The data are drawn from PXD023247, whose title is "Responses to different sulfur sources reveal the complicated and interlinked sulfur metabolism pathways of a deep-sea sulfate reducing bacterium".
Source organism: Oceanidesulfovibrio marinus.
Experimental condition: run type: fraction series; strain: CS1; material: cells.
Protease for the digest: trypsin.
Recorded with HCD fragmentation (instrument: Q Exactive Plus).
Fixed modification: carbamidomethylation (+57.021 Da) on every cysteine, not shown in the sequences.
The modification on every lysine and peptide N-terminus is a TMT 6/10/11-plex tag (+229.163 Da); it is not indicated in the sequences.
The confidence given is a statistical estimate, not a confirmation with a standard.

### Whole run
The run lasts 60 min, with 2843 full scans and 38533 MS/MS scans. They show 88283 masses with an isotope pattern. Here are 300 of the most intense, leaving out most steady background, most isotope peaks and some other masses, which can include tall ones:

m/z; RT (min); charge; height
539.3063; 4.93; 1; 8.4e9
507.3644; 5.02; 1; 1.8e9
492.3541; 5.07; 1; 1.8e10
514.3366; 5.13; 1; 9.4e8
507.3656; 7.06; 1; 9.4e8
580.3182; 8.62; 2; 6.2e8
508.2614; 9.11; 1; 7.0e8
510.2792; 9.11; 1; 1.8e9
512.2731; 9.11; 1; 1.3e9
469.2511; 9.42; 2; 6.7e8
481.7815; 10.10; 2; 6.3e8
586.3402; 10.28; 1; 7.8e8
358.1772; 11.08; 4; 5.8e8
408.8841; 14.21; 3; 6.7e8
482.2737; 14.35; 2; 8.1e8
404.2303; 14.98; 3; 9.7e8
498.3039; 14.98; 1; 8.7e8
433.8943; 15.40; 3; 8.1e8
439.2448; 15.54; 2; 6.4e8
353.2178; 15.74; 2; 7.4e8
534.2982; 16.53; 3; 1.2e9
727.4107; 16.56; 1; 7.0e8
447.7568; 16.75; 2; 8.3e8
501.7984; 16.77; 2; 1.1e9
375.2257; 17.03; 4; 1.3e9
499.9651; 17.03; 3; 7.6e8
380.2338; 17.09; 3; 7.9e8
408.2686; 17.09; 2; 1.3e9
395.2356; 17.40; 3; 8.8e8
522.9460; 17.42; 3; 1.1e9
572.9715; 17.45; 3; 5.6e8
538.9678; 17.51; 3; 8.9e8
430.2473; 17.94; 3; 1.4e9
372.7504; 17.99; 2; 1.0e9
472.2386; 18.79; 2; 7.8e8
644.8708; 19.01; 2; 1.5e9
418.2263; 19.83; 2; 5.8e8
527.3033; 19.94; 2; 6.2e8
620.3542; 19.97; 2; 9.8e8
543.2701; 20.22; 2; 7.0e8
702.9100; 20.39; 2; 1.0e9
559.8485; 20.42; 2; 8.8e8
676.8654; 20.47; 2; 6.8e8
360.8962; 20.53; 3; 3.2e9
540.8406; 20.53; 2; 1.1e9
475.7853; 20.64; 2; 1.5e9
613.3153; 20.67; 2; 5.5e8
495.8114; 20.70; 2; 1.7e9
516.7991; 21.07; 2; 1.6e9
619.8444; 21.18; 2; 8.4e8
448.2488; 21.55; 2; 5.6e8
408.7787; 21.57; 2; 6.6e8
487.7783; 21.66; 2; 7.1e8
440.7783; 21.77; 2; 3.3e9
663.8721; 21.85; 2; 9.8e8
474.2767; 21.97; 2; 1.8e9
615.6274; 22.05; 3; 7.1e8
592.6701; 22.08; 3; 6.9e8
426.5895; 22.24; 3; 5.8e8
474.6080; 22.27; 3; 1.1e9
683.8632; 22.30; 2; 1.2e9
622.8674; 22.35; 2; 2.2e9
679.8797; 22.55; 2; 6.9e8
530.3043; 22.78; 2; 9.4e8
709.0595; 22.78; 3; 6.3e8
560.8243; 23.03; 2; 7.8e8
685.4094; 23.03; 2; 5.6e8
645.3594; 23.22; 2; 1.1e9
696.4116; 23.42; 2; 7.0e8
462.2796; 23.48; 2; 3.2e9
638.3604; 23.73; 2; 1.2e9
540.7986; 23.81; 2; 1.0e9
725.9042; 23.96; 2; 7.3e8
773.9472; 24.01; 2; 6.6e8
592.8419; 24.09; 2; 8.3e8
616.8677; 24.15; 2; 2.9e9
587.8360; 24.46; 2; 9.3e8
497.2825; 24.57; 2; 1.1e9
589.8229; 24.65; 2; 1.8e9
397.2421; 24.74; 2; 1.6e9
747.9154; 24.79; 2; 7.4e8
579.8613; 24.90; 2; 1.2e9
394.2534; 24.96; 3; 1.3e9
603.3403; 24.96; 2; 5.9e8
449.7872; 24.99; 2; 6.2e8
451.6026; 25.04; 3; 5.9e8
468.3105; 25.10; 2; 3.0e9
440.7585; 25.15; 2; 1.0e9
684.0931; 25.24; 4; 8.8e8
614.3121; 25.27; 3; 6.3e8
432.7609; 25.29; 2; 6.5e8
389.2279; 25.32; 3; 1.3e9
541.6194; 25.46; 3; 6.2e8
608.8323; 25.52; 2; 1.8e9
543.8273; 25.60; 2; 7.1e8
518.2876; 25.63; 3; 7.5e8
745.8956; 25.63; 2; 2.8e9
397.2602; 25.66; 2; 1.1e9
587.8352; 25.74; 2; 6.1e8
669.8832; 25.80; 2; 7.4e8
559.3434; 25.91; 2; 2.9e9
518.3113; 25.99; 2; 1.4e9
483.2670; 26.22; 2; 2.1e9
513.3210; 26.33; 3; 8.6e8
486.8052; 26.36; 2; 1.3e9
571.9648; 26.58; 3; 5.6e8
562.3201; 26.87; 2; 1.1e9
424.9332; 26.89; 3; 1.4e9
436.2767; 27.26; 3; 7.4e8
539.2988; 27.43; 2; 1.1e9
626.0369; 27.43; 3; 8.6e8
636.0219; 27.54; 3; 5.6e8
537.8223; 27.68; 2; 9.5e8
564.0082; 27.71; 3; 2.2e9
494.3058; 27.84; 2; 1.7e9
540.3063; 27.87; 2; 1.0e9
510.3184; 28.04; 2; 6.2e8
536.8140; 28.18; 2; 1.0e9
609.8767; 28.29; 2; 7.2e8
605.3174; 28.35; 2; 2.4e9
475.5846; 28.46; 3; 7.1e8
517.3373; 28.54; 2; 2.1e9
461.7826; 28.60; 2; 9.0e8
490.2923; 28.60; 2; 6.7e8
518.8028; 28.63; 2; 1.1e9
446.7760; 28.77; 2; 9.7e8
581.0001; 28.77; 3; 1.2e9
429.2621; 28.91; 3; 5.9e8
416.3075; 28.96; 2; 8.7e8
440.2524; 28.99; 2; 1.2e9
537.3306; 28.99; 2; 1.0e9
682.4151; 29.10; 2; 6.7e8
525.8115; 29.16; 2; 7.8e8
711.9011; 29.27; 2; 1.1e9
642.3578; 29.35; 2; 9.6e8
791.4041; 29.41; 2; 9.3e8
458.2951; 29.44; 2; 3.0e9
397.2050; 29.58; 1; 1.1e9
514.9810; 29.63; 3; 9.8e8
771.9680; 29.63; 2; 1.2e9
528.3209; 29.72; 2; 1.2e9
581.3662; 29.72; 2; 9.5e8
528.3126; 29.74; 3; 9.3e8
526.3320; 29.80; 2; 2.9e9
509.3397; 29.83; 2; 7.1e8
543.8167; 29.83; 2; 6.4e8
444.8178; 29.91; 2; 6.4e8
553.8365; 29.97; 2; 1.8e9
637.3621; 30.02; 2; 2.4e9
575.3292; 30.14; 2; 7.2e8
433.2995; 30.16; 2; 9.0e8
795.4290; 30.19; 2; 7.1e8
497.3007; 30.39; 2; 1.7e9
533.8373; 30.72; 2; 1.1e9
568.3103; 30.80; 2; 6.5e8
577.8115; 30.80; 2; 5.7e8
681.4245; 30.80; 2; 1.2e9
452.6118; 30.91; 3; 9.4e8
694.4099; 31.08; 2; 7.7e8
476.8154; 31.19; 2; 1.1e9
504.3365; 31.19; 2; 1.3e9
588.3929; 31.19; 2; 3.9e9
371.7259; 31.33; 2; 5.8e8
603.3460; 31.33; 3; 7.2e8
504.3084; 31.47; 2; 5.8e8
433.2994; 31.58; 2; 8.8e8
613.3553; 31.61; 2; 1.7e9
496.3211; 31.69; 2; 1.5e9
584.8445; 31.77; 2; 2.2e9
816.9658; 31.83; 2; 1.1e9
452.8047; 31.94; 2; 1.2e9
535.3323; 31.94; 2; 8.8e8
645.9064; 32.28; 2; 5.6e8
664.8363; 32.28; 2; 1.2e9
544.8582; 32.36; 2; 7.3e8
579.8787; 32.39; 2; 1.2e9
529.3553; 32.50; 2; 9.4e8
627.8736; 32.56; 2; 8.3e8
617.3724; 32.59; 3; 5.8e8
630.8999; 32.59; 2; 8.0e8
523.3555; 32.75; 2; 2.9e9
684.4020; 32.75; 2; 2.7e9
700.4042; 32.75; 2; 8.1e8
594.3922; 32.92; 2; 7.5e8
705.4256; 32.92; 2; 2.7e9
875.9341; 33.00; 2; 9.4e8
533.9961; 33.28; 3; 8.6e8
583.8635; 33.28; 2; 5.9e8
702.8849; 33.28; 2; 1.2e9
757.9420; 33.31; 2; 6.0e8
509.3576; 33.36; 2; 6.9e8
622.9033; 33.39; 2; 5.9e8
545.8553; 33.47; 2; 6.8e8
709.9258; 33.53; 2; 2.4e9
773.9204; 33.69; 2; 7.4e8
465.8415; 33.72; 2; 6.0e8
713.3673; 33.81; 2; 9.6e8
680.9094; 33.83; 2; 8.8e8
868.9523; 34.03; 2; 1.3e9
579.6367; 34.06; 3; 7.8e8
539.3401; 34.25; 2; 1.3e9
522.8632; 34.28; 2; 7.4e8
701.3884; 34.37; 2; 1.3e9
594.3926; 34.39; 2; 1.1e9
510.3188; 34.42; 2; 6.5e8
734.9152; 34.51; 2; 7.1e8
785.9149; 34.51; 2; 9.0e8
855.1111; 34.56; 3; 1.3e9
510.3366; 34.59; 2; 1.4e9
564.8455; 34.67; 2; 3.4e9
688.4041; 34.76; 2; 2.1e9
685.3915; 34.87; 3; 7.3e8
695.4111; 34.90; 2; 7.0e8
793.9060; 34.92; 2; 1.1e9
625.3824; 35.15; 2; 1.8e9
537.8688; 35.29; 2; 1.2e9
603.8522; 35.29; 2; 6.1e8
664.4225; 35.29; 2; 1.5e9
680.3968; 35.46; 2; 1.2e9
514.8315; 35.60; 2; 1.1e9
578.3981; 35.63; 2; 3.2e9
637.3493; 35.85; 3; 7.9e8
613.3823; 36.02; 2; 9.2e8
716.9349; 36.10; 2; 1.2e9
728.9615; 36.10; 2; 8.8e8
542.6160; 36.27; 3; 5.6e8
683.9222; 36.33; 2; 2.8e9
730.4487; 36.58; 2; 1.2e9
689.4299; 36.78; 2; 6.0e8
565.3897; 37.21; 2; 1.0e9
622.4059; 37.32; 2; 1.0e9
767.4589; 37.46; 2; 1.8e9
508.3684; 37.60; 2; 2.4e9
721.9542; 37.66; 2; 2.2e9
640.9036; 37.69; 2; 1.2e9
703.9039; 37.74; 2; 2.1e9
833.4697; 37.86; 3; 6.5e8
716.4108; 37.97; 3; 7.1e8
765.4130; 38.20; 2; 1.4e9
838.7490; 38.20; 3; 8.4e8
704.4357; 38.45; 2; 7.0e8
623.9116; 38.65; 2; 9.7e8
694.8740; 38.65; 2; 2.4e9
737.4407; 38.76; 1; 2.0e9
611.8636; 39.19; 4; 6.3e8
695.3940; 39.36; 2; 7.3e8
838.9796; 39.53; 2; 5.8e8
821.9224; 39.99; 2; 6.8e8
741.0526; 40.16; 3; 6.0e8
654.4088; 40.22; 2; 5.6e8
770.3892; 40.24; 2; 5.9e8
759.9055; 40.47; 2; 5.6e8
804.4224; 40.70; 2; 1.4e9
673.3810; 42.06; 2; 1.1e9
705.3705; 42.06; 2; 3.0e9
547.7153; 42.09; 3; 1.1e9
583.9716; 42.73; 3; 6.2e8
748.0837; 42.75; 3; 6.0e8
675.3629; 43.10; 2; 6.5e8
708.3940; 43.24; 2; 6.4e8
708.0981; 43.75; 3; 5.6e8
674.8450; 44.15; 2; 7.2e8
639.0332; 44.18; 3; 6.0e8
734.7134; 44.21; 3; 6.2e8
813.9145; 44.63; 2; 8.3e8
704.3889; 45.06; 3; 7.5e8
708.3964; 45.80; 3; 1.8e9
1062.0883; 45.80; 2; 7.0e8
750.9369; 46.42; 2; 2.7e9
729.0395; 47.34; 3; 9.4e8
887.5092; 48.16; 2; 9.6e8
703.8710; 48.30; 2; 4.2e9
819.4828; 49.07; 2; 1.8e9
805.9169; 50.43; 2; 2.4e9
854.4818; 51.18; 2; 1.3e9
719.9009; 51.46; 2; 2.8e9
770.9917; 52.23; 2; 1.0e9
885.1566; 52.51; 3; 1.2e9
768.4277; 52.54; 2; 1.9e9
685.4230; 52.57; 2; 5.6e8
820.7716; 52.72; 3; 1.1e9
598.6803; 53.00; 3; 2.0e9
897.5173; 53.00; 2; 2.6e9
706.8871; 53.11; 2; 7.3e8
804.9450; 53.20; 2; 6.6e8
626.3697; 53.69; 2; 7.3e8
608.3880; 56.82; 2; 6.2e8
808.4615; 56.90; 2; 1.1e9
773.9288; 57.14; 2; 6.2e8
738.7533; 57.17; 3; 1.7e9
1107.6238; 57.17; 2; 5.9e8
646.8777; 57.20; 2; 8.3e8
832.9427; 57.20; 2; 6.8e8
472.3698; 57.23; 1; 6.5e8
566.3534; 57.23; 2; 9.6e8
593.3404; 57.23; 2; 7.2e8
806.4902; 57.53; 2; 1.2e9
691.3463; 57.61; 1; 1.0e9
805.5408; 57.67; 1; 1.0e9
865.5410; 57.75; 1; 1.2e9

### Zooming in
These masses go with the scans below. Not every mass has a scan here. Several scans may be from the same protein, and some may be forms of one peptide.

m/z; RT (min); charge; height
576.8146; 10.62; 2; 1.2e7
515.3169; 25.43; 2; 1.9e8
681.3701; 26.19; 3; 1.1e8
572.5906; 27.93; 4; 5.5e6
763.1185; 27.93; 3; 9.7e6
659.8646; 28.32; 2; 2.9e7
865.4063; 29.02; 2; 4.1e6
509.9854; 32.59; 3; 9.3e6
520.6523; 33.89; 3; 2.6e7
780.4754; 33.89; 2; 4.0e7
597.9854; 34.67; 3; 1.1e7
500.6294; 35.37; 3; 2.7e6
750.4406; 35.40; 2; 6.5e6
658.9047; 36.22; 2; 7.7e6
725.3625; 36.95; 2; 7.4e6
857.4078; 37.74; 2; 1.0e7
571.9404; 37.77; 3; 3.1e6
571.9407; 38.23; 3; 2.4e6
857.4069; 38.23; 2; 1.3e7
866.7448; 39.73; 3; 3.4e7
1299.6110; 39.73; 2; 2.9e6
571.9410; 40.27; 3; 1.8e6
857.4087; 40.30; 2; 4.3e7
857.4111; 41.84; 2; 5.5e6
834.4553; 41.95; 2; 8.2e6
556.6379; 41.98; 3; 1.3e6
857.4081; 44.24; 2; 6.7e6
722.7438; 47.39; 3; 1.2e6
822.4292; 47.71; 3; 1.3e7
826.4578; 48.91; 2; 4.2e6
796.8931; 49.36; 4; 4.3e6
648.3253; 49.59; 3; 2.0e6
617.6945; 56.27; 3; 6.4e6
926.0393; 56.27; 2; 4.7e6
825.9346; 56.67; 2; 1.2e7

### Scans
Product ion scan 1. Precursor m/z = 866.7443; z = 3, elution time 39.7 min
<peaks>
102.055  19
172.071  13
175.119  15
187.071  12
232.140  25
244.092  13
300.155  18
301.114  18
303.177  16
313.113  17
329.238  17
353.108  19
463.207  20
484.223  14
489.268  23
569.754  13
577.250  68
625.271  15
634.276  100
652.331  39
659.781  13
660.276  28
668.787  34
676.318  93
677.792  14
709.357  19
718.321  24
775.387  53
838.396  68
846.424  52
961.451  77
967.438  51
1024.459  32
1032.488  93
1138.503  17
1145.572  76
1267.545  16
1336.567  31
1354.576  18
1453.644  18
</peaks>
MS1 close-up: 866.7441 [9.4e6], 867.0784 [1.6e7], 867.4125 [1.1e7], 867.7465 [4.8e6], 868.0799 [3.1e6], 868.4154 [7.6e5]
Best match: VCYGEEGNESVIADAVVNCAGR
Match confidence: confident
From: NAD(P)/FAD-dependent oxidoreductase (E8L03_08890, A0ABX6NHF3)
Matched peaks: 102.055 = Imm-E, 172.071 = int(GN), 175.119 = y1, 187.071 = int(GE), 232.140 = y2, 244.092 = int(NE), 300.155 = int(IAD), 301.114 = int(EGN), 303.177 = y3, 329.238 = b1, 463.207 = y4, 489.268 = b2, 577.250 = y5, 652.331 = b3, 676.318 = y6, 709.357 = b4, 775.387 = y7, 838.396 = b5, 846.424 = y8, 961.451 = y9, 967.438 = b6, 1024.459 = b7, 1032.488 = y10, 1138.503 = b8, 1145.572 = y11, 1267.545 = b9, 1336.567 = b10-H2O, 1354.576 = b10, 1453.644 = b11

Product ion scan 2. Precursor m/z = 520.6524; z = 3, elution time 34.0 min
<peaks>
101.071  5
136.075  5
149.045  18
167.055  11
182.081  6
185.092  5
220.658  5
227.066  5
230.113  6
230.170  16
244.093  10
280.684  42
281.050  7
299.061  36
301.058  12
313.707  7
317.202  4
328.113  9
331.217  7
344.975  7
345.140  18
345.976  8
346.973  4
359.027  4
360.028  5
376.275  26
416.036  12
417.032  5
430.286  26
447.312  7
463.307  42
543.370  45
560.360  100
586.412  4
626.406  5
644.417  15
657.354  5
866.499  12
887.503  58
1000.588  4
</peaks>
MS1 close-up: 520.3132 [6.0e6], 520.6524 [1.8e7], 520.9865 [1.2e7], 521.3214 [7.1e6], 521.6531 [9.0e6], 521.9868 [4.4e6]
Best match: TVITQDLPSK
Match confidence: confident
From: NAD(P)/FAD-dependent oxidoreductase (E8L03_08890, A0ABX6NHF3)
Matched peaks: 101.071 = Imm-Q, 185.092 = int(PS), 230.113 = int(TQ), 230.170 = tag ion, 244.093 = int(QD), 280.684 = y3^2, 331.217 = b1, 345.140 = int(TQD), 376.275 = y1, 430.286 = b2, 463.307 = y2, 543.370 = b3, 560.360 = y3, 626.406 = b4-H2O, 644.417 = b4, 887.503 = b6, 1000.588 = b7

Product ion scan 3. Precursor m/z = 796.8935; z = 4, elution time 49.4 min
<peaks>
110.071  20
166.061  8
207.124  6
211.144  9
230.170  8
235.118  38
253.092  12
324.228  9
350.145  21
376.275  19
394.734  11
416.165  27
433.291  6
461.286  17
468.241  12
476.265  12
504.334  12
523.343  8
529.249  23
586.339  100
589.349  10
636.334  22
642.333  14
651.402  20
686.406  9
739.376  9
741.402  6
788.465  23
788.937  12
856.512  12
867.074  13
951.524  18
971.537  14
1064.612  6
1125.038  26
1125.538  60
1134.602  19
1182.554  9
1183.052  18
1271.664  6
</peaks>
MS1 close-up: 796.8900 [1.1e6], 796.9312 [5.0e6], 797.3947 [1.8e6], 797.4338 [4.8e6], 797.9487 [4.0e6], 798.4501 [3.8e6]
Best match: GLADPHDPAAFAVDREEIAEEIAAMCR with an M+1 precursor
Match confidence: possible
From: DNA 3'-5' helicase (DQK91_12975, A0A6P1ZIV5), if the peptide is right
Matched peaks: 110.071 = Imm-H, 230.170 = tag ion, 350.145 = int(DPH), 468.241 = b7^2, 586.339 = b4, 1125.038 = y20^2, 1125.538 = y20^2+i, 1182.554 = y21^2, 1183.052 = y21^2+i

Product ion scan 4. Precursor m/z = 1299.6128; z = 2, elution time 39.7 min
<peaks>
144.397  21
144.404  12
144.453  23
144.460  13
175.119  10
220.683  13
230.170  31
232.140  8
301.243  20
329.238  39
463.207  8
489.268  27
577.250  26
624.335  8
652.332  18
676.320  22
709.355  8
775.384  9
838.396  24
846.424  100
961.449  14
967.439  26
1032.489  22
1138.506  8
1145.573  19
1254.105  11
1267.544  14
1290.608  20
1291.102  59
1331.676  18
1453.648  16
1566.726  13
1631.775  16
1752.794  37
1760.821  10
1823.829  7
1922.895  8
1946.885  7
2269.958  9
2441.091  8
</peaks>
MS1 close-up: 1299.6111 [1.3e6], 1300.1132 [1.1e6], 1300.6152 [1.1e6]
Same neutral mass as scan 1, at another charge and at about the same time. Recurring here: that scan's y4, y5, y6, y7, y8, y9, y10 and y11.
Best match: VCYGEEGNESVIADAVVNCAGR
Match confidence: confident
From: NAD(P)/FAD-dependent oxidoreductase (E8L03_08890, A0ABX6NHF3)
Matched peaks: 175.119 = y1, 230.170 = tag ion, 232.140 = y2, 301.243 = a1, 329.238 = b1, 463.207 = y4, 489.268 = b2, 577.250 = y5, 624.335 = a3, 652.332 = b3, 676.320 = y6, 709.355 = b4, 775.384 = y7, 838.396 = b5, 846.424 = y8, 961.449 = y9, 967.439 = b6, 1032.489 = y10, 1138.506 = b8, 1145.573 = y11, 1267.544 = b9, 1290.608 = precursor-H2O^2, 1291.102 = precursor-NH3^2, 1331.676 = y13, 1453.648 = b11, 1566.726 = b12, 1631.775 = y16, 1752.794 = b14, 1760.821 = y17, 1823.829 = b15, 1922.895 = b16, 1946.885 = y19

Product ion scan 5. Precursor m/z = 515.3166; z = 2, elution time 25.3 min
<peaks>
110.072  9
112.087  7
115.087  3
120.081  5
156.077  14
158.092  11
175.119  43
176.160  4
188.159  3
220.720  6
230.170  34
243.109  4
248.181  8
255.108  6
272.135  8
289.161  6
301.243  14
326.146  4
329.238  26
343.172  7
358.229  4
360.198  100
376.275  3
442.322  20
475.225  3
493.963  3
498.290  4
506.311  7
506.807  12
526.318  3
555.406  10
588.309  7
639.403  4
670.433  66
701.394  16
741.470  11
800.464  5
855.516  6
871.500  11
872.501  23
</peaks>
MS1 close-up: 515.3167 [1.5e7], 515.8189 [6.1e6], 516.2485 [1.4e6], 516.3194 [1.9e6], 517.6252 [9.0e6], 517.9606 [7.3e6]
Best match: VILDANR
Match confidence: confident
From: NAD(P)/FAD-dependent oxidoreductase (E8L03_08890, A0ABX6NHF3)
Matched peaks: 112.087 = Imm-R-NH3, 158.092 = y1-NH3, 175.119 = y1, 230.170 = tag ion, 272.135 = y2-NH3, 289.161 = y2, 301.243 = a1, 329.238 = b1, 343.172 = y3-NH3, 360.198 = y3, 442.322 = b2, 475.225 = y4, 506.311 = precursor-H2O^2, 506.807 = precursor-NH3^2, 555.406 = b3, 588.309 = y5, 670.433 = b4, 701.394 = y6, 741.470 = b5, 855.516 = b6

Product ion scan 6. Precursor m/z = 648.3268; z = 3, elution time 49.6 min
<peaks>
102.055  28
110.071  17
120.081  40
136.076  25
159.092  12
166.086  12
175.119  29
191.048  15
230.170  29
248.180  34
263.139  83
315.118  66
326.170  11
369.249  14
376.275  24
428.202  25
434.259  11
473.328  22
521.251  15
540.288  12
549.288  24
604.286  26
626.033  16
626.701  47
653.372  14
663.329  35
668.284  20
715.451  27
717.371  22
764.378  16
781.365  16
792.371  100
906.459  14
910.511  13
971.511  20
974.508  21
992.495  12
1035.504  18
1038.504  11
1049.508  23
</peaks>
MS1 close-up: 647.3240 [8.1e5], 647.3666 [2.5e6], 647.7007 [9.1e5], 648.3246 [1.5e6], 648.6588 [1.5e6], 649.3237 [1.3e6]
Best match: GFDNELSGLLM[Oxidation]QAM[Oxidation]R
Match confidence: confident
From: NAD(P)/FAD-dependent oxidoreductase (E8L03_08890, A0ABX6NHF3)
Matched peaks: 102.055 = Imm-E, 120.081 = Imm-F, 175.119 = y1, 230.170 = tag ion, 434.259 = b2, 521.251 = y4, 549.288 = b3, 604.286 = y5-CH4SO, 663.329 = b4, 668.284 = y5, 717.371 = y6-CH4SO, 764.378 = a5, 781.365 = y6, 792.371 = b5, 974.508 = y9-CH4SO, 992.495 = b7, 1038.504 = y9, 1049.508 = b8

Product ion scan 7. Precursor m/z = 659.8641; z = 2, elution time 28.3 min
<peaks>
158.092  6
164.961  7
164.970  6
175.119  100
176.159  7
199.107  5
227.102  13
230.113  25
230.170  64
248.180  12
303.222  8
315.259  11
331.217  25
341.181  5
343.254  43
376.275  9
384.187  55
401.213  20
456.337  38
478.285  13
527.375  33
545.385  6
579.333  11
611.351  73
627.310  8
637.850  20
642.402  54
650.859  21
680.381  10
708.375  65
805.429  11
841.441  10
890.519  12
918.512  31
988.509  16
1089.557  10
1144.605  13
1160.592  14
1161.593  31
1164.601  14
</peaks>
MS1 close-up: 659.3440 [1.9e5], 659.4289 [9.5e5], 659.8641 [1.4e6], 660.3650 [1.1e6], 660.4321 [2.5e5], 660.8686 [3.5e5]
Best match: TFTEPIPER
Match confidence: confident
From: NAD(P)/FAD-dependent oxidoreductase (E8L03_08890, A0ABX6NHF3)
Matched peaks: 158.092 = y1-NH3, 175.119 = y1, 199.107 = int(EP-CO), 227.102 = int(EP), 230.170 = tag ion, 303.222 = a1, 331.217 = b1, 384.187 = y3-NH3, 401.213 = y3, 478.285 = b2, 579.333 = b3, 611.351 = y5, 650.859 = precursor-H2O^2, 680.381 = a4, 708.375 = b4, 805.429 = b5, 841.441 = y7, 890.519 = a6, 918.512 = b6, 988.509 = y8, 1144.605 = b8

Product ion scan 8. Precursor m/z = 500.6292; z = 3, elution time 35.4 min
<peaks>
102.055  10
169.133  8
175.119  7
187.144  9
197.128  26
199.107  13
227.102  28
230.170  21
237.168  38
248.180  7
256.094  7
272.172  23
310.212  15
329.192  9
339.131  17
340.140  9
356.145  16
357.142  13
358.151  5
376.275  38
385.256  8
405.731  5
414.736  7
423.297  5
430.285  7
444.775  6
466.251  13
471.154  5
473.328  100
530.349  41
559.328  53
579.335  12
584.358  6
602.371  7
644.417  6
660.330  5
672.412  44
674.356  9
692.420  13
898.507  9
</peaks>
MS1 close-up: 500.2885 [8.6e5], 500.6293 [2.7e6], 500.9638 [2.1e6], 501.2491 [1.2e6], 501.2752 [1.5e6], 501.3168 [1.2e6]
Best match: SIELPEEPK
Match confidence: confident
From: DNA 3'-5' helicase (DQK91_12975, A0A6P1ZIV5)
Matched peaks: 102.055 = Imm-E, 199.107 = int(PE-CO), 227.102 = int(PE), 230.170 = tag ion, 237.168 = y2^2, 356.145 = int(PEE), 376.275 = y1, 405.731 = y5-H2O^2, 414.736 = y5^2, 430.285 = b2, 473.328 = y2, 559.328 = b3, 584.358 = y3-H2O, 602.371 = y3, 644.417 = a4, 672.412 = b4, 898.507 = b6

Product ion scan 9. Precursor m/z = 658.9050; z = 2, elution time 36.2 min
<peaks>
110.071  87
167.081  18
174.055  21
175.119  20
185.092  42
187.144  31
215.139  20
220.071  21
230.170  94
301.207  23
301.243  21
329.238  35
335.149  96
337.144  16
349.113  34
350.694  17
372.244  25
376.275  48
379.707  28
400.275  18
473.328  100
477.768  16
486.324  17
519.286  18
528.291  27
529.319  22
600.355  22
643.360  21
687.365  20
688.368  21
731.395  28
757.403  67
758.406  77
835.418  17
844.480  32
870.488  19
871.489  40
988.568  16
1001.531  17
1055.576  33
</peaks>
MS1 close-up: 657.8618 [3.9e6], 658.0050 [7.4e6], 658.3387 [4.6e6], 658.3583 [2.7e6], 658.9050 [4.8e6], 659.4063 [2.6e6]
Best match: VAEAMLPK
Match confidence: confident
From: DNA 3'-5' helicase (DQK91_12975, A0A6P1ZIV5)
Matched peaks: 230.170 = tag ion, 301.243 = a1, 329.238 = b1, 376.275 = y1, 400.275 = b2, 473.328 = y2, 529.319 = b3, 600.355 = b4, 731.395 = b5, 844.480 = b6, 988.568 = y7

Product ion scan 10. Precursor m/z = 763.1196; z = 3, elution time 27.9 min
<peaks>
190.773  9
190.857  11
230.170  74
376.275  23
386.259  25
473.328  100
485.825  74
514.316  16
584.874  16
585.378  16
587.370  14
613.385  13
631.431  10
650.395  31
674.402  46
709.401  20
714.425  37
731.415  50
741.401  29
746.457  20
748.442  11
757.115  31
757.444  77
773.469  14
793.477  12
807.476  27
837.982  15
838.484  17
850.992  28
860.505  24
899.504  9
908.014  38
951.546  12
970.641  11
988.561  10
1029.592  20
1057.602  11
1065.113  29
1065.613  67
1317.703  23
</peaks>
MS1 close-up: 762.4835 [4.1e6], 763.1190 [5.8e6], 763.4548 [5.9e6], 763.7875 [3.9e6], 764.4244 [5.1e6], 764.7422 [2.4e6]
Best match: GVQVKPTMQSVSNPK
Match confidence: confident
From: NAD(P)/FAD-dependent oxidoreductase (E8L03_08890, A0ABX6NHF3)
Matched peaks: 230.170 = tag ion, 376.275 = y1, 386.259 = b2, 473.328 = y2, 485.825 = b5^2, 514.316 = b3, 584.874 = b7^2, 585.378 = b7^2+i, 587.370 = y3, 613.385 = b4, 650.395 = b8^2, 674.402 = y4, 714.425 = b9^2, 757.115 = precursor-H2O^3, 757.444 = precursor-NH3^3, 773.469 = y5, 807.476 = b11^2, 837.982 = y11^2, 838.484 = y11^2+i, 850.992 = b12^2, 860.505 = y6, 899.504 = b13-NH3^2, 908.014 = b13^2, 951.546 = y13^2, 970.641 = b5, 988.561 = y7, 1317.703 = y10

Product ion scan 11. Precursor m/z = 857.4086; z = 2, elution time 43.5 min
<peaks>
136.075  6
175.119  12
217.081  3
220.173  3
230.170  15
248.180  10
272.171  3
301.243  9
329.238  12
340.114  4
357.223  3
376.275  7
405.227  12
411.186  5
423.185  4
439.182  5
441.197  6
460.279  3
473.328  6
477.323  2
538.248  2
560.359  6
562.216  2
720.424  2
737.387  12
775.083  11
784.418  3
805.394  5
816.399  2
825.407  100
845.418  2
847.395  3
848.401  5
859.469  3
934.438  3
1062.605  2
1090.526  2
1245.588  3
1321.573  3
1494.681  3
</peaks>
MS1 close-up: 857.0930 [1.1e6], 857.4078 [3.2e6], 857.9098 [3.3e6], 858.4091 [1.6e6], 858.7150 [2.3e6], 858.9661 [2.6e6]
Best match: VMTEDEIM[Oxidation]DMVR
Match confidence: confident
From: Transcriptional regulator (DQK91_08615, A0A6P1ZHX4)
Matched peaks: 175.119 = y1, 230.170 = tag ion, 301.243 = a1, 329.238 = b1, 405.227 = y3, 460.279 = b2, 805.394 = b5, 825.407 = precursor-CH4SO^2, 845.418 = y7-CH4SO, 848.401 = precursor-H2O^2, 934.438 = b6, 1245.588 = b9-CH4SO, 1321.573 = y11-CH4SO

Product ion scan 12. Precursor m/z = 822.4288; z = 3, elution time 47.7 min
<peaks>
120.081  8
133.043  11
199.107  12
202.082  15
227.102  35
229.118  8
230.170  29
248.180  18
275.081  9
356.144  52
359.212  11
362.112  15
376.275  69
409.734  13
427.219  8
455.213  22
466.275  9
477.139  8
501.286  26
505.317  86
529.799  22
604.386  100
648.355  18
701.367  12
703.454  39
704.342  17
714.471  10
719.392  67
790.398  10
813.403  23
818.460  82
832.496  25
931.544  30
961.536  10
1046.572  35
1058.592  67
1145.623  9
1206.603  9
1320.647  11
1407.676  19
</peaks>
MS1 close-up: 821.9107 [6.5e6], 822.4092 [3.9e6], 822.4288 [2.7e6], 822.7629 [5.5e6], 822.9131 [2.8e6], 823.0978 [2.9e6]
Best match: GVDFAVLDCNSPEEVVEK
Match confidence: confident
From: C-terminal binding protein (DQK91_15295, A0A6P1ZD28)
Matched peaks: 120.081 = Imm-F, 133.043 = Imm-C(cam), 199.107 = int(PE-CO), 202.082 = int(NS), 227.102 = int(PE), 229.118 = int(LD), 230.170 = tag ion, 275.081 = int(CN), 356.144 = int(PEE), 362.112 = int(CNS), 376.275 = y1, 455.213 = int(PEEV), 477.139 = int(DCNS), 501.286 = b3, 505.317 = y2, 529.799 = y7^2, 604.386 = y3, 648.355 = b4, 703.454 = y4, 719.392 = b5, 818.460 = b6, 832.496 = y5, 931.544 = b7, 961.536 = y6, 1046.572 = b8, 1058.592 = y7, 1145.623 = y8, 1206.603 = b9, 1320.647 = b10, 1407.676 = b11

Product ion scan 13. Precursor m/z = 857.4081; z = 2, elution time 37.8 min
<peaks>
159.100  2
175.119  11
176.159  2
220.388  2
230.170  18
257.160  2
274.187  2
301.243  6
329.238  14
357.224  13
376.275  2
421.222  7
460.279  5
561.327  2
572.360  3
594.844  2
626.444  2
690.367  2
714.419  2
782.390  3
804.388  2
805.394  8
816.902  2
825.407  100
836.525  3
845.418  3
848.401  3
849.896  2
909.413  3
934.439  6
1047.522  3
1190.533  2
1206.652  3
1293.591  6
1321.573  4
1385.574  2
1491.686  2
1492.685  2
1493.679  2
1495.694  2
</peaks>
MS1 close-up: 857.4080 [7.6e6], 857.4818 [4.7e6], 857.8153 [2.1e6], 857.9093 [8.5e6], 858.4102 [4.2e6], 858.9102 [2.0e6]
The same precursor as scan 11, but 6 min earlier. A modification may sit on another residue here, which would move the fragments between the two sites. Shared peaks include that scan's b1, b2, b5, b6 and y1.
Best match: VMTEDEIMDM[Oxidation]VR
Match confidence: confident
From: Transcriptional regulator (DQK91_08615, A0A6P1ZHX4)
Matched peaks: 175.119 = y1, 230.170 = tag ion, 257.160 = y2-NH3, 274.187 = y2, 301.243 = a1, 329.238 = b1, 357.224 = y3-CH4SO, 421.222 = y3, 460.279 = b2, 561.327 = b3, 690.367 = b4, 805.394 = b5, 825.407 = precursor-CH4SO^2, 845.418 = y7-CH4SO, 848.401 = precursor-H2O^2, 909.413 = y7, 934.439 = b6, 1047.522 = b7, 1190.533 = y10-CH4SO, 1293.591 = b9, 1321.573 = y11-CH4SO, 1385.574 = y11

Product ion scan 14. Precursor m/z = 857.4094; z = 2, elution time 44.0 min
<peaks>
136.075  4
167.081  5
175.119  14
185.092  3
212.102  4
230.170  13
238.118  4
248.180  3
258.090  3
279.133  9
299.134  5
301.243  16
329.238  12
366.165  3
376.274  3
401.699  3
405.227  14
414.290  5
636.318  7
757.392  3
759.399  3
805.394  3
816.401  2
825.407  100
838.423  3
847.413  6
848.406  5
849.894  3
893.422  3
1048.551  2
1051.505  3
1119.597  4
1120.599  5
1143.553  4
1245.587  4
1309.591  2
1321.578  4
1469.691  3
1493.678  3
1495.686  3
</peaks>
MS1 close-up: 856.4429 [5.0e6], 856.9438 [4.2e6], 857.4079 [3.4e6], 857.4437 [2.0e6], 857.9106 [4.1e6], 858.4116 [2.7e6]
Best match: VMTEDEIM[Oxidation]DMVR
Match confidence: possible
Other contenders: VM[Oxidation]TEDEIMDMVR - possible
The doubt is over which residue is modified.
From: Transcriptional regulator (DQK91_08615, A0A6P1ZHX4)
Matched peaks (first sequence): 175.119 = y1, 230.170 = tag ion, 301.243 = a1, 329.238 = b1, 405.227 = y3, 805.394 = b5, 825.407 = precursor-CH4SO^2, 848.406 = precursor-H2O^2, 1245.587 = b9-CH4SO, 1309.591 = b9, 1321.578 = y11-CH4SO
Likely also present: YENPNPSAPSSFYEGIEGLDR/3 at m/z 857.75, with 636.318 = b3, 759.399 = y7, 847.413 = b5, 1051.505 = y9, 1469.691 = y13

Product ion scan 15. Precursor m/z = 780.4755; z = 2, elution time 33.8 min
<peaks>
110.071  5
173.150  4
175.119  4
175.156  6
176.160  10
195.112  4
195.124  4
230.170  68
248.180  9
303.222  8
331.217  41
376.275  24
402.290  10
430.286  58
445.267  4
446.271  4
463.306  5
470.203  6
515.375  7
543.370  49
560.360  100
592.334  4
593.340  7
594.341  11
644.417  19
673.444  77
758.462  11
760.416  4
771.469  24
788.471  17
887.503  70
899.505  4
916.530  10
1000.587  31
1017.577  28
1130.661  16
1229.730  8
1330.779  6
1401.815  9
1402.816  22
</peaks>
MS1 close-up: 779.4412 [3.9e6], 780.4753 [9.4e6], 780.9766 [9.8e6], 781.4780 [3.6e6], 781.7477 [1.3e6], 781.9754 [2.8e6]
The same neutral mass as scan 2, in a different charge state and at about the same time. The peaks in common include that scan's b2, b3, b4, b6, b7, y1, y2 and y3.
Best match: TVITQDLPSK
Match confidence: confident
From: NAD(P)/FAD-dependent oxidoreductase (E8L03_08890, A0ABX6NHF3)
Matched peaks: 230.170 = tag ion, 303.222 = a1, 331.217 = b1, 376.275 = y1, 402.290 = a2, 430.286 = b2, 463.306 = y2, 515.375 = a3, 543.370 = b3, 560.360 = y3, 644.417 = b4, 673.444 = y4, 771.469 = precursor-H2O^2, 788.471 = y5, 887.503 = b6, 899.505 = y6-NH3, 916.530 = y6, 1000.587 = b7, 1017.577 = y7, 1130.661 = y8, 1229.730 = y9

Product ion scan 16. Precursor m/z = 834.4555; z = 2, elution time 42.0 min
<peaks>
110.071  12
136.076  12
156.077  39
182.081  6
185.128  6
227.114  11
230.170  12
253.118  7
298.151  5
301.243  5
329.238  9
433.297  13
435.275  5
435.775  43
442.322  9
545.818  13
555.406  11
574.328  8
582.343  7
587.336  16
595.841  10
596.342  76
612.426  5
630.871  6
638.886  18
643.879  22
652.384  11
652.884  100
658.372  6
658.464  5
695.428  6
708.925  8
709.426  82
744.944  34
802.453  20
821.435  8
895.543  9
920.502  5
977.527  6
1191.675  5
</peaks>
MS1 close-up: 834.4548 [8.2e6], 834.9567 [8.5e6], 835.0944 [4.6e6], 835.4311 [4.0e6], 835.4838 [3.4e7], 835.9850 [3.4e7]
Best match: VLLGPADLSQM[Oxidation]AAH
Match confidence: confident
From: NAD(P)/FAD-dependent oxidoreductase (E8L03_08890, A0ABX6NHF3)
Matched peaks: 110.071 = Imm-H, 156.077 = y1, 227.114 = y2, 230.170 = tag ion, 298.151 = y3, 301.243 = a1, 329.238 = b1, 442.322 = b2, 555.406 = b3, 612.426 = b4, 802.453 = precursor-CH4SO^2, 895.543 = b7

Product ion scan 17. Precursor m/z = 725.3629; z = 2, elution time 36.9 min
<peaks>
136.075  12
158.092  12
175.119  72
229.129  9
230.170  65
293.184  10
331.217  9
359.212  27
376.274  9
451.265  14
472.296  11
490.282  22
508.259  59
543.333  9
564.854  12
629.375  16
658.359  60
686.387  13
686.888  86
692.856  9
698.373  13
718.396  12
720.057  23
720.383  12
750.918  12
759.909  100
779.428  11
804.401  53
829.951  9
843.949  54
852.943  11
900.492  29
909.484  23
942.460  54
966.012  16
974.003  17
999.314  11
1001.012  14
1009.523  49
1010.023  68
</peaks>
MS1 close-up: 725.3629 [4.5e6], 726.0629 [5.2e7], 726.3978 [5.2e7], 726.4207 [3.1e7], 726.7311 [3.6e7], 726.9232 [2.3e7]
Best match: YDPLPCNWR
Match confidence: possible
From: DNA 3'-5' helicase (DQK91_12975, A0A6P1ZIV5), if the peptide is right
Matched peaks: 136.075 = Imm-Y, 158.092 = y1-NH3, 175.119 = y1, 230.170 = tag ion, 508.259 = b2, 718.396 = b4, 942.460 = y7
Likely also present: ELADLKEDQGELMAR/3 at m/z 726.06, with 472.296 = b2, 490.282 = y4, 543.333 = b3, 658.359 = b4, 804.401 = y7

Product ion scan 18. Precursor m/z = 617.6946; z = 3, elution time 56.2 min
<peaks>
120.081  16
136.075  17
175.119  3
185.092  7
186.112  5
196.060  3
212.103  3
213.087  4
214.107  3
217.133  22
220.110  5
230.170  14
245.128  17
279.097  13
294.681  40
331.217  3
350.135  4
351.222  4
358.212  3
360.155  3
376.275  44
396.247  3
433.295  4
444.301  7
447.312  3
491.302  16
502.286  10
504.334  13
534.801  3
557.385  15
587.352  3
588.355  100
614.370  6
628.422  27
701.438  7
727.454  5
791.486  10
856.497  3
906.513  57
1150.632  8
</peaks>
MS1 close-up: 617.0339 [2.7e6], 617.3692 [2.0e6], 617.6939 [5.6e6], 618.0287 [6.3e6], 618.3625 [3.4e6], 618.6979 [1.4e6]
Best match: TLLAYDPFLPDK
Match confidence: confident
From: C-terminal binding protein (DQK91_15295, A0A6P1ZD28)
Matched peaks: 120.081 = Imm-F, 136.075 = Imm-Y, 185.092 = int(DP-CO), 213.087 = int(DP), 217.133 = int(PF-CO), 230.170 = tag ion, 245.128 = int(PF), 279.097 = int(YD), 294.681 = y3^2, 331.217 = b1, 350.135 = int(AYD), 351.222 = y4^2, 358.212 = int(PFL), 360.155 = int(DPF), 376.275 = y1, 444.301 = b2, 491.302 = y2, 557.385 = b3, 588.355 = y3, 628.422 = b4, 701.438 = y4, 791.486 = b5, 906.513 = b6, 1150.632 = b8

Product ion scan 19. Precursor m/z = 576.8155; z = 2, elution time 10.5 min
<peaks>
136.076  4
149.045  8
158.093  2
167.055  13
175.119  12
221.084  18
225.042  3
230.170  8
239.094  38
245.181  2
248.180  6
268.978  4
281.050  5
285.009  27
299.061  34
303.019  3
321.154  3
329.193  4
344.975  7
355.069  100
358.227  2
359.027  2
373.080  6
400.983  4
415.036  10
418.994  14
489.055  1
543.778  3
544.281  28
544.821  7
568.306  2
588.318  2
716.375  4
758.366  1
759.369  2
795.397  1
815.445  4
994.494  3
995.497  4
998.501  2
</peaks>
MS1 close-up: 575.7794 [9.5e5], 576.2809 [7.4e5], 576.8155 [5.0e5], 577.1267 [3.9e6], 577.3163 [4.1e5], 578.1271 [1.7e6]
Best match: QTEQVYR
Match confidence: probable
From: Glycosyltransferase family 4 protein (E8L03_20225, A0ABX6NLK0)
Matched peaks: 136.076 = Imm-Y, 158.093 = y1-NH3, 175.119 = y1, 230.170 = tag ion, 321.154 = y2-NH3, 358.227 = b1, 588.318 = b3, 716.375 = b4, 795.397 = y6, 815.445 = b5

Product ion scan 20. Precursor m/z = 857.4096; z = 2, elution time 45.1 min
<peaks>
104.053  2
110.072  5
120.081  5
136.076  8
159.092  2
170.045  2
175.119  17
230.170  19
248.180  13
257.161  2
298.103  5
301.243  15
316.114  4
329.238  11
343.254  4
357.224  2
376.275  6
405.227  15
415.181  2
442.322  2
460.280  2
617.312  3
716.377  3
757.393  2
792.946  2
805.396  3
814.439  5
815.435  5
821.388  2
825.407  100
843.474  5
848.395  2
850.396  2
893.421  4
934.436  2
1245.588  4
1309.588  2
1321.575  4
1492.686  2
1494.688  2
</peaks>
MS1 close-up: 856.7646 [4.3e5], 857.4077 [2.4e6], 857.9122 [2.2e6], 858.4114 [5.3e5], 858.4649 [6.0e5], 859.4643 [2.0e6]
Same precursor as scan 11, but 2 min later. Shared peaks include that scan's b1, b2, b5, b6, y1 and y3.
Best match: VMTEDEIM[Oxidation]DMVR
Match confidence: probable
From: Transcriptional regulator (DQK91_08615, A0A6P1ZHX4)
Matched peaks: 104.053 = Imm-M, 175.119 = y1, 230.170 = tag ion, 257.161 = y2-NH3, 301.243 = a1, 329.238 = b1, 405.227 = y3, 460.280 = b2, 716.377 = y6-CH4SO, 805.396 = b5, 825.407 = precursor-CH4SO^2, 848.395 = precursor-H2O^2, 934.436 = b6, 1245.588 = b9-CH4SO, 1309.588 = b9, 1321.575 = y11-CH4SO

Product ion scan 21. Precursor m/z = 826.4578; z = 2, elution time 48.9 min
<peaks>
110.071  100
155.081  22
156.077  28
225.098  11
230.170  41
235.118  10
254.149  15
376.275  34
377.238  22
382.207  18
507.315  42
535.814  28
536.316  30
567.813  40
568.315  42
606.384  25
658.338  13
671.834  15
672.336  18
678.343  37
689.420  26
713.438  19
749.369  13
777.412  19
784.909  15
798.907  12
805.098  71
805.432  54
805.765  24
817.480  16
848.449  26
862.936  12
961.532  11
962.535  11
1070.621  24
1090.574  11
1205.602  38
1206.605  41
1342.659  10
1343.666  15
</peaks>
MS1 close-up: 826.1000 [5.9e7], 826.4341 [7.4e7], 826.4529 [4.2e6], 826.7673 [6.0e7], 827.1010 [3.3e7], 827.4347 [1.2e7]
Best match: VLLGPADLSQMAAH
Match confidence: possible
From: NAD(P)/FAD-dependent oxidoreductase (E8L03_08890, A0ABX6NHF3), if the peptide is right
Matched peaks: 110.071 = Imm-H, 156.077 = y1, 230.170 = tag ion

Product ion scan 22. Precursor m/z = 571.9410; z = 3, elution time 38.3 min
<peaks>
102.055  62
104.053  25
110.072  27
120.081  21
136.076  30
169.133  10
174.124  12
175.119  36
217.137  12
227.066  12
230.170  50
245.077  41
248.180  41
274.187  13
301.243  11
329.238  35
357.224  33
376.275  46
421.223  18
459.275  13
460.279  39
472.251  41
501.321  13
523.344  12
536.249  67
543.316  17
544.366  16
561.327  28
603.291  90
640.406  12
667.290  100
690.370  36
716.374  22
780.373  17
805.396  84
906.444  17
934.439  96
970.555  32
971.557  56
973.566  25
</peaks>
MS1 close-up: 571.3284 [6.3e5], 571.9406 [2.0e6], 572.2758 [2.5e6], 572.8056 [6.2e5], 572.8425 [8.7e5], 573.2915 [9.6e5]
Same neutral mass as scan 13, in a different charge state and at about the same time. Recurring here: that scan's b2, b3, b4, b5, b6, y1, y2 and y3.
Best match: VMTEDEIMDM[Oxidation]VR
Match confidence: confident
From: Transcriptional regulator (DQK91_08615, A0A6P1ZHX4)
Matched peaks: 102.055 = Imm-E, 104.053 = Imm-M, 175.119 = y1, 227.066 = int(ED-H2O), 230.170 = tag ion, 245.077 = int(ED), 274.187 = y2, 301.243 = a1, 329.238 = b1, 357.224 = y3-CH4SO, 421.223 = y3, 460.279 = b2, 472.251 = y4-CH4SO, 536.249 = y4, 543.316 = b3-H2O, 561.327 = b3, 603.291 = y5-CH4SO, 667.290 = y5, 690.370 = b4, 716.374 = y6-CH4SO, 780.373 = y6, 805.396 = b5, 906.444 = a6, 934.439 = b6

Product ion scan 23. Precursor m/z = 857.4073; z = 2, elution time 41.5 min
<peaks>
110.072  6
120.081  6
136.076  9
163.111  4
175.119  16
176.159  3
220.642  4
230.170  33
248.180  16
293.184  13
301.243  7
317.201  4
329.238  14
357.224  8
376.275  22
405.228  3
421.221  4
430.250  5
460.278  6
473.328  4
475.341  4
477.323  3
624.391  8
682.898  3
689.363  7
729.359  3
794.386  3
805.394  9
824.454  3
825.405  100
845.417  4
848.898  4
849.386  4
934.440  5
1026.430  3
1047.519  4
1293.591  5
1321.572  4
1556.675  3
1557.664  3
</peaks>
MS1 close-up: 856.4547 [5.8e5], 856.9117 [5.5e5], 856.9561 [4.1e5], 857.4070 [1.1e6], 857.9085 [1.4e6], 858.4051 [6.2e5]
The same neutral mass as scan 22, in a different charge state, but 3 min later. The peaks in common include scan 22's b1, b2, b5, b6, y1 and y3.
Best match: VMTEDEIMDM[Oxidation]VR
Match confidence: probable
From: Transcriptional regulator (DQK91_08615, A0A6P1ZHX4)
Matched peaks: 175.119 = y1, 230.170 = tag ion, 301.243 = a1, 329.238 = b1, 357.224 = y3-CH4SO, 421.221 = y3, 460.278 = b2, 805.394 = b5, 825.405 = precursor-CH4SO^2, 845.417 = y7-CH4SO, 848.898 = precursor-NH3^2, 934.440 = b6, 1047.519 = b7, 1293.591 = b9, 1321.572 = y11-CH4SO

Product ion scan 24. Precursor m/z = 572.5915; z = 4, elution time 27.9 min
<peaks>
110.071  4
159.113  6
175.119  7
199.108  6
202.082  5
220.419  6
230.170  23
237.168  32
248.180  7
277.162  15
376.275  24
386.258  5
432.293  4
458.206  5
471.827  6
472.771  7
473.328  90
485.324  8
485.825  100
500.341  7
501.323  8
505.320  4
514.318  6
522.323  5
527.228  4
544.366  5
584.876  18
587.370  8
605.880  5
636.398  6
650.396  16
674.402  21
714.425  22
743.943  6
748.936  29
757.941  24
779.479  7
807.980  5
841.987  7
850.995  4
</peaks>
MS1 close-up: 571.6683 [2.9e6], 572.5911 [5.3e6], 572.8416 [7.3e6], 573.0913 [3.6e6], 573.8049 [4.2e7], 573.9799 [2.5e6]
The same neutral mass as scan 10, at another charge and at about the same time. The peaks in common include scan 10's b7^2, b8^2, b9^2, b12^2, y1, y2, y3 and y4.
Best match: GVQVKPTMQSVSNPK
Match confidence: confident
From: NAD(P)/FAD-dependent oxidoreductase (E8L03_08890, A0ABX6NHF3)
Matched peaks: 199.108 = int(PT), 202.082 = int(SN), 230.170 = tag ion, 237.168 = y2^2, 376.275 = y1, 386.258 = b2, 458.206 = int(PTMQ), 473.328 = y2, 485.825 = b5^2, 514.318 = b3, 584.876 = b7^2, 587.370 = y3, 650.396 = b8^2, 674.402 = y4, 714.425 = b9^2, 748.936 = b10-H2O^2, 757.941 = b10^2, 841.987 = b12-H2O^2, 850.995 = b12^2

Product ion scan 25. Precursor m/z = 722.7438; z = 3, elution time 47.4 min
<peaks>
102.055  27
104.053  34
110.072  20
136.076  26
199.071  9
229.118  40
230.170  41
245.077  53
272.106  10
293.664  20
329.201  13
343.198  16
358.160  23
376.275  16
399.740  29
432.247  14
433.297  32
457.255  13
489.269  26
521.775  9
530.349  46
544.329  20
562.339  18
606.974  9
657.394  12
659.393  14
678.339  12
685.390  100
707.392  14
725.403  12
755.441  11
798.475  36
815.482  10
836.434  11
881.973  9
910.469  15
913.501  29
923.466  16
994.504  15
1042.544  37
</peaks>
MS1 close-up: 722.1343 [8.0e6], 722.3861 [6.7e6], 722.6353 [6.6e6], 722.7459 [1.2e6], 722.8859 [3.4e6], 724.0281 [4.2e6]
Best match: LDSTTYLQSLGVEPGK
Match confidence: probable
From: Glycosyltransferase family 4 protein (E8L03_20225, A0ABX6NLK0)
Matched peaks: 102.055 = Imm-E, 136.076 = Imm-Y, 230.170 = tag ion, 376.275 = y1, 433.297 = y2, 530.349 = y3, 659.393 = y4, 815.482 = y6, 910.469 = b6

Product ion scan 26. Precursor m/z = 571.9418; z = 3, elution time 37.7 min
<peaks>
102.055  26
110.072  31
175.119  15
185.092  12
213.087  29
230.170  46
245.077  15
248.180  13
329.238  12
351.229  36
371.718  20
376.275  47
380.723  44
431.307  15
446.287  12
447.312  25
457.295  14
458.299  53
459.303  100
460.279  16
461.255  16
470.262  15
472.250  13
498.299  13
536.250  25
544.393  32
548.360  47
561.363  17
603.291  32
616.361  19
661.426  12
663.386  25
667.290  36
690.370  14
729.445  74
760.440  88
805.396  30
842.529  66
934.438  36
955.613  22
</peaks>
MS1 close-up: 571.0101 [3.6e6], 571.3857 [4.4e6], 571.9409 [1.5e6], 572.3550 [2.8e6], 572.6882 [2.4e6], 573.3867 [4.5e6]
Same neutral mass as scan 11, at another charge, but 6 min earlier. A modification may sit on another residue here, which would move the fragments between the two sites. Shared peaks include that scan's b1, b2, b5, b6 and y1.
Best match: VMTEDEIMDM[Oxidation]VR
Match confidence: probable
From: Transcriptional regulator (DQK91_08615, A0A6P1ZHX4)
Matched peaks: 102.055 = Imm-E, 175.119 = y1, 230.170 = tag ion, 329.238 = b1, 460.279 = b2, 472.250 = y4-CH4SO, 536.250 = y4, 603.291 = y5-CH4SO, 667.290 = y5, 690.370 = b4, 805.396 = b5, 934.438 = b6

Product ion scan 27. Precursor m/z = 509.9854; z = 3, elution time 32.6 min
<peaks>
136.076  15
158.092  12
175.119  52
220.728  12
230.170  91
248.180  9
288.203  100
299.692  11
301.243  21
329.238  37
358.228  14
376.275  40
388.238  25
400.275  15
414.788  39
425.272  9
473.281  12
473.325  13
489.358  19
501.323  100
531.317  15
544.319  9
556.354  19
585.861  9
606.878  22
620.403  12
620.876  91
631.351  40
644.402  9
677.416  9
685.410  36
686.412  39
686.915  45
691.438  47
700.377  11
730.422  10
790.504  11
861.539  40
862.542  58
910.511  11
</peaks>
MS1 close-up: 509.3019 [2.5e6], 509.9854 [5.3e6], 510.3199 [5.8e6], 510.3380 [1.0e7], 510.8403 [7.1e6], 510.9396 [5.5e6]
Best match: QIKPWELR
Match confidence: confident
From: Transcriptional regulator (DQK91_08615, A0A6P1ZHX4)
Matched peaks: 158.092 = y1-NH3, 175.119 = y1, 230.170 = tag ion, 288.203 = y2, 358.228 = b1, 414.788 = b3^2, 556.354 = b5^2, 585.861 = y7^2, 620.876 = b6^2, 677.416 = b7^2, 700.377 = y5
Likely also present: ASLPPTVSAINAR/3 at m/z 509.30, with 388.238 = b2, 473.281 = y4, 501.323 = b3, 544.319 = y5, 631.351 = y6, 730.422 = y7

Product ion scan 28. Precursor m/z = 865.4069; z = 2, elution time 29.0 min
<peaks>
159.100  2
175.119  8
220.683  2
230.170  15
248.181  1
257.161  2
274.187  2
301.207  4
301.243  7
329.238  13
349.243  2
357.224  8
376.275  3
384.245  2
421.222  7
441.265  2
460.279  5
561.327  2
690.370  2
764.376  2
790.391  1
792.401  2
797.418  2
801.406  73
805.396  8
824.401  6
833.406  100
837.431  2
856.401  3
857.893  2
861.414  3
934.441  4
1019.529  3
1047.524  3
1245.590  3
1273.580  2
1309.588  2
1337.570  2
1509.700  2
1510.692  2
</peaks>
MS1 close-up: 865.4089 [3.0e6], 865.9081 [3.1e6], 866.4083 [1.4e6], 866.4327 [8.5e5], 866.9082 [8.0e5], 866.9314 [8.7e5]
Compared with scan 20, the neutral mass is about 15.99 Da heavier. Shared peaks include scan 20's b1, b2, b5, b6, b9 and y1. Shifted by that mass: that scan's y3 to 421.222.
Best match: VMTEDEIM[Oxidation]DM[Oxidation]VR
Match confidence: confident
From: Transcriptional regulator (DQK91_08615, A0A6P1ZHX4)
Matched peaks: 175.119 = y1, 230.170 = tag ion, 257.161 = y2-NH3, 274.187 = y2, 301.243 = a1, 329.238 = b1, 357.224 = y3-CH4SO, 421.222 = y3, 460.279 = b2, 561.327 = b3, 690.370 = b4, 805.396 = b5, 833.406 = precursor-CH4SO^2, 856.401 = precursor-H2O^2, 861.414 = y7-CH4SO, 934.441 = b6, 1019.529 = a7, 1047.524 = b7, 1245.590 = b9-CH4SO, 1309.588 = b9, 1337.570 = y11-CH4SO

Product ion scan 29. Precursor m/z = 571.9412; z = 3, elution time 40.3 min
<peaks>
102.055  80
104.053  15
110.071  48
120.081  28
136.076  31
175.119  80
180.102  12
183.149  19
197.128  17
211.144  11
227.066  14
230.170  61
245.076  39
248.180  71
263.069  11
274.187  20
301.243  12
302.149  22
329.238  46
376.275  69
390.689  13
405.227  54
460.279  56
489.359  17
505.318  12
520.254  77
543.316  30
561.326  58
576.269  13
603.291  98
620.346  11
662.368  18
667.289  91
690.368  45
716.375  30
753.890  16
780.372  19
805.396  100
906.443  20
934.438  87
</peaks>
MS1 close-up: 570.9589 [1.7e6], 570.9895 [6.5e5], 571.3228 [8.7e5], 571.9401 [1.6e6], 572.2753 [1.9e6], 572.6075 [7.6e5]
Same neutral mass as scan 13, in a different charge state, but 3 min later. A modification may sit on another residue here, which would move the fragments between the two sites. Recurring here: that scan's b1, b2, b3, b4, b5, b6, y1 and y2.
Best match: VMTEDEIM[Oxidation]DMVR
Match confidence: confident
From: Transcriptional regulator (DQK91_08615, A0A6P1ZHX4)
Matched peaks: 102.055 = Imm-E, 104.053 = Imm-M, 175.119 = y1, 227.066 = int(ED-H2O), 230.170 = tag ion, 245.076 = int(ED), 263.069 = int(M[Oxidation]D), 274.187 = y2, 301.243 = a1, 329.238 = b1, 390.689 = y6^2, 405.227 = y3, 460.279 = b2, 520.254 = y4, 543.316 = b3-H2O, 561.326 = b3, 603.291 = y5-CH4SO, 667.289 = y5, 690.368 = b4, 716.375 = y6-CH4SO, 780.372 = y6, 805.396 = b5, 906.443 = a6, 934.438 = b6

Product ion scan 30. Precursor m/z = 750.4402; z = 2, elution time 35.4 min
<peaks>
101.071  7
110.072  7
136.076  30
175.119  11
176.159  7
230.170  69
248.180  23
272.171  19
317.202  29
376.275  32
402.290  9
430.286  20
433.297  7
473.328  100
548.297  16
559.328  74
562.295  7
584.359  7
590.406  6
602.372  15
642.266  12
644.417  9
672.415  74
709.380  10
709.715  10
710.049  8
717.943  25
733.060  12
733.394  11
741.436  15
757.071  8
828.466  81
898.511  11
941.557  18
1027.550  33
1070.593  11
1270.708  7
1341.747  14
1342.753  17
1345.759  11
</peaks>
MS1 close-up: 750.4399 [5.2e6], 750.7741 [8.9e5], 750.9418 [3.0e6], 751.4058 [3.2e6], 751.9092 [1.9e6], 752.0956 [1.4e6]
Same neutral mass as scan 8, at another charge and at about the same time. Recurring here: that scan's b2, b3, b4, b6, y1, y2 and y3.
Best match: SIELPEEPK
Match confidence: confident
From: DNA 3'-5' helicase (DQK91_12975, A0A6P1ZIV5)
Matched peaks: 230.170 = tag ion, 317.202 = b1, 376.275 = y1, 402.290 = a2, 430.286 = b2, 473.328 = y2, 559.328 = b3, 584.359 = y3-H2O, 602.372 = y3, 644.417 = a4, 672.415 = b4, 741.436 = precursor-H2O^2, 828.466 = y5, 898.511 = b6, 941.557 = y6, 1027.550 = b7, 1070.593 = y7

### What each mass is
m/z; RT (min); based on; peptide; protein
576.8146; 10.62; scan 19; QTEQVYR; Glycosyltransferase family 4 protein (A0ABX6NLK0)
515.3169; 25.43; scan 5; VILDANR; NAD(P)/FAD-dependent oxidoreductase (A0ABX6NHF3)
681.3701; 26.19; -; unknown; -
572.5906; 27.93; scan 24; GVQVKPTMQSVSNPK; NAD(P)/FAD-dependent oxidoreductase (A0ABX6NHF3)
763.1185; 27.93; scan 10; GVQVKPTMQSVSNPK; NAD(P)/FAD-dependent oxidoreductase (A0ABX6NHF3)
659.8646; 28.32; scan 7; TFTEPIPER; NAD(P)/FAD-dependent oxidoreductase (A0ABX6NHF3)
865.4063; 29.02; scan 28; VMTEDEIM[Oxidation]DM[Oxidation]VR; Transcriptional regulator (A0A6P1ZHX4)
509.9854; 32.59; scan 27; QIKPWELR; Transcriptional regulator (A0A6P1ZHX4)
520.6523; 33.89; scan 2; TVITQDLPSK; NAD(P)/FAD-dependent oxidoreductase (A0ABX6NHF3)
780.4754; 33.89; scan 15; TVITQDLPSK; NAD(P)/FAD-dependent oxidoreductase (A0ABX6NHF3)
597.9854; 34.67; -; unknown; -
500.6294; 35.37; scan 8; SIELPEEPK; DNA 3'-5' helicase (A0A6P1ZIV5)
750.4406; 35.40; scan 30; SIELPEEPK; DNA 3'-5' helicase (A0A6P1ZIV5)
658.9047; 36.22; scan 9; VAEAMLPK; DNA 3'-5' helicase (A0A6P1ZIV5)
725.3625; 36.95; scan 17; YDPLPCNWR (uncertain); DNA 3'-5' helicase (A0A6P1ZIV5), if the peptide is right
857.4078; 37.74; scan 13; VMTEDEIMDM[Oxidation]VR; Transcriptional regulator (A0A6P1ZHX4)
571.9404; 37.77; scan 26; VMTEDEIMDM[Oxidation]VR; Transcriptional regulator (A0A6P1ZHX4)
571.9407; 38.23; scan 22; VMTEDEIMDM[Oxidation]VR; Transcriptional regulator (A0A6P1ZHX4)
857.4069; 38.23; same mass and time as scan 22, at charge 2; VMTEDEIMDM[Oxidation]VR; Transcriptional regulator (A0A6P1ZHX4)
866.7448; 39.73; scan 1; VCYGEEGNESVIADAVVNCAGR; NAD(P)/FAD-dependent oxidoreductase (A0ABX6NHF3)
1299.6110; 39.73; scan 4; VCYGEEGNESVIADAVVNCAGR; NAD(P)/FAD-dependent oxidoreductase (A0ABX6NHF3)
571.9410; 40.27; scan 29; VMTEDEIM[Oxidation]DMVR; Transcriptional regulator (A0A6P1ZHX4)
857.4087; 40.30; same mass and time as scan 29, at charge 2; VMTEDEIM[Oxidation]DMVR; Transcriptional regulator (A0A6P1ZHX4)
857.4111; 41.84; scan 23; VMTEDEIMDM[Oxidation]VR; Transcriptional regulator (A0A6P1ZHX4)
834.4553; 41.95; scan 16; VLLGPADLSQM[Oxidation]AAH; NAD(P)/FAD-dependent oxidoreductase (A0ABX6NHF3)
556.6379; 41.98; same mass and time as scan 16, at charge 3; VLLGPADLSQM[Oxidation]AAH; NAD(P)/FAD-dependent oxidoreductase (A0ABX6NHF3)
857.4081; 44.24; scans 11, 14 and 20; VMTEDEIM[Oxidation]DMVR; Transcriptional regulator (A0A6P1ZHX4)
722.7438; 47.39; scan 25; LDSTTYLQSLGVEPGK; Glycosyltransferase family 4 protein (A0ABX6NLK0)
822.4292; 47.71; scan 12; GVDFAVLDCNSPEEVVEK; C-terminal binding protein (A0A6P1ZD28)
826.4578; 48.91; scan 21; VLLGPADLSQMAAH (only a guess); NAD(P)/FAD-dependent oxidoreductase (A0ABX6NHF3), if the peptide is right
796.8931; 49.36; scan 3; GLADPHDPAAFAVDREEIAEEIAAMCR with an M+1 precursor (uncertain); DNA 3'-5' helicase (A0A6P1ZIV5), if the peptide is right
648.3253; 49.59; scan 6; GFDNELSGLLM[Oxidation]QAM[Oxidation]R; NAD(P)/FAD-dependent oxidoreductase (A0ABX6NHF3)
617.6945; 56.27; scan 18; TLLAYDPFLPDK; C-terminal binding protein (A0A6P1ZD28)
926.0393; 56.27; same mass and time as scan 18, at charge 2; TLLAYDPFLPDK; C-terminal binding protein (A0A6P1ZD28)
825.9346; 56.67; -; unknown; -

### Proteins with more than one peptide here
- Scans 1, 2, 4, 5, 6, 7, 10, 15, 16 and 24: 7 peptides of NAD(P)/FAD-dependent oxidoreductase (E8L03_08890, A0ABX6NHF3). These scans cover residues 77-90, 113-121, 228-242, 266-287, 307-321, 392-401 and 416-422 of its 475 residues. Scan 21 may belong here too.
- Scans 8, 9 and 30: 2 peptides of DNA 3'-5' helicase (DQK91_12975, A0A6P1ZIV5). These scans cover residues 256-264 and 476-483 of its 1079 residues. Scans 3 and 17 may belong here too.
- Scans 11, 13, 14, 20, 22, 23, 26, 27, 28 and 29: 2 peptides of Transcriptional regulator (DQK91_08615, A0A6P1ZHX4). These scans cover residues 20-31 and 123-130 of its 133 residues.
- Scans 12 and 18: 2 peptides of C-terminal binding protein (DQK91_15295, A0A6P1ZD28). These scans cover residues 28-45 and 171-182 of its 329 residues.
- Scans 19 and 25: 2 peptides of Glycosyltransferase family 4 protein (E8L03_20225, A0ABX6NLK0). These scans cover residues 179-194 and 354-360 of its 365 residues.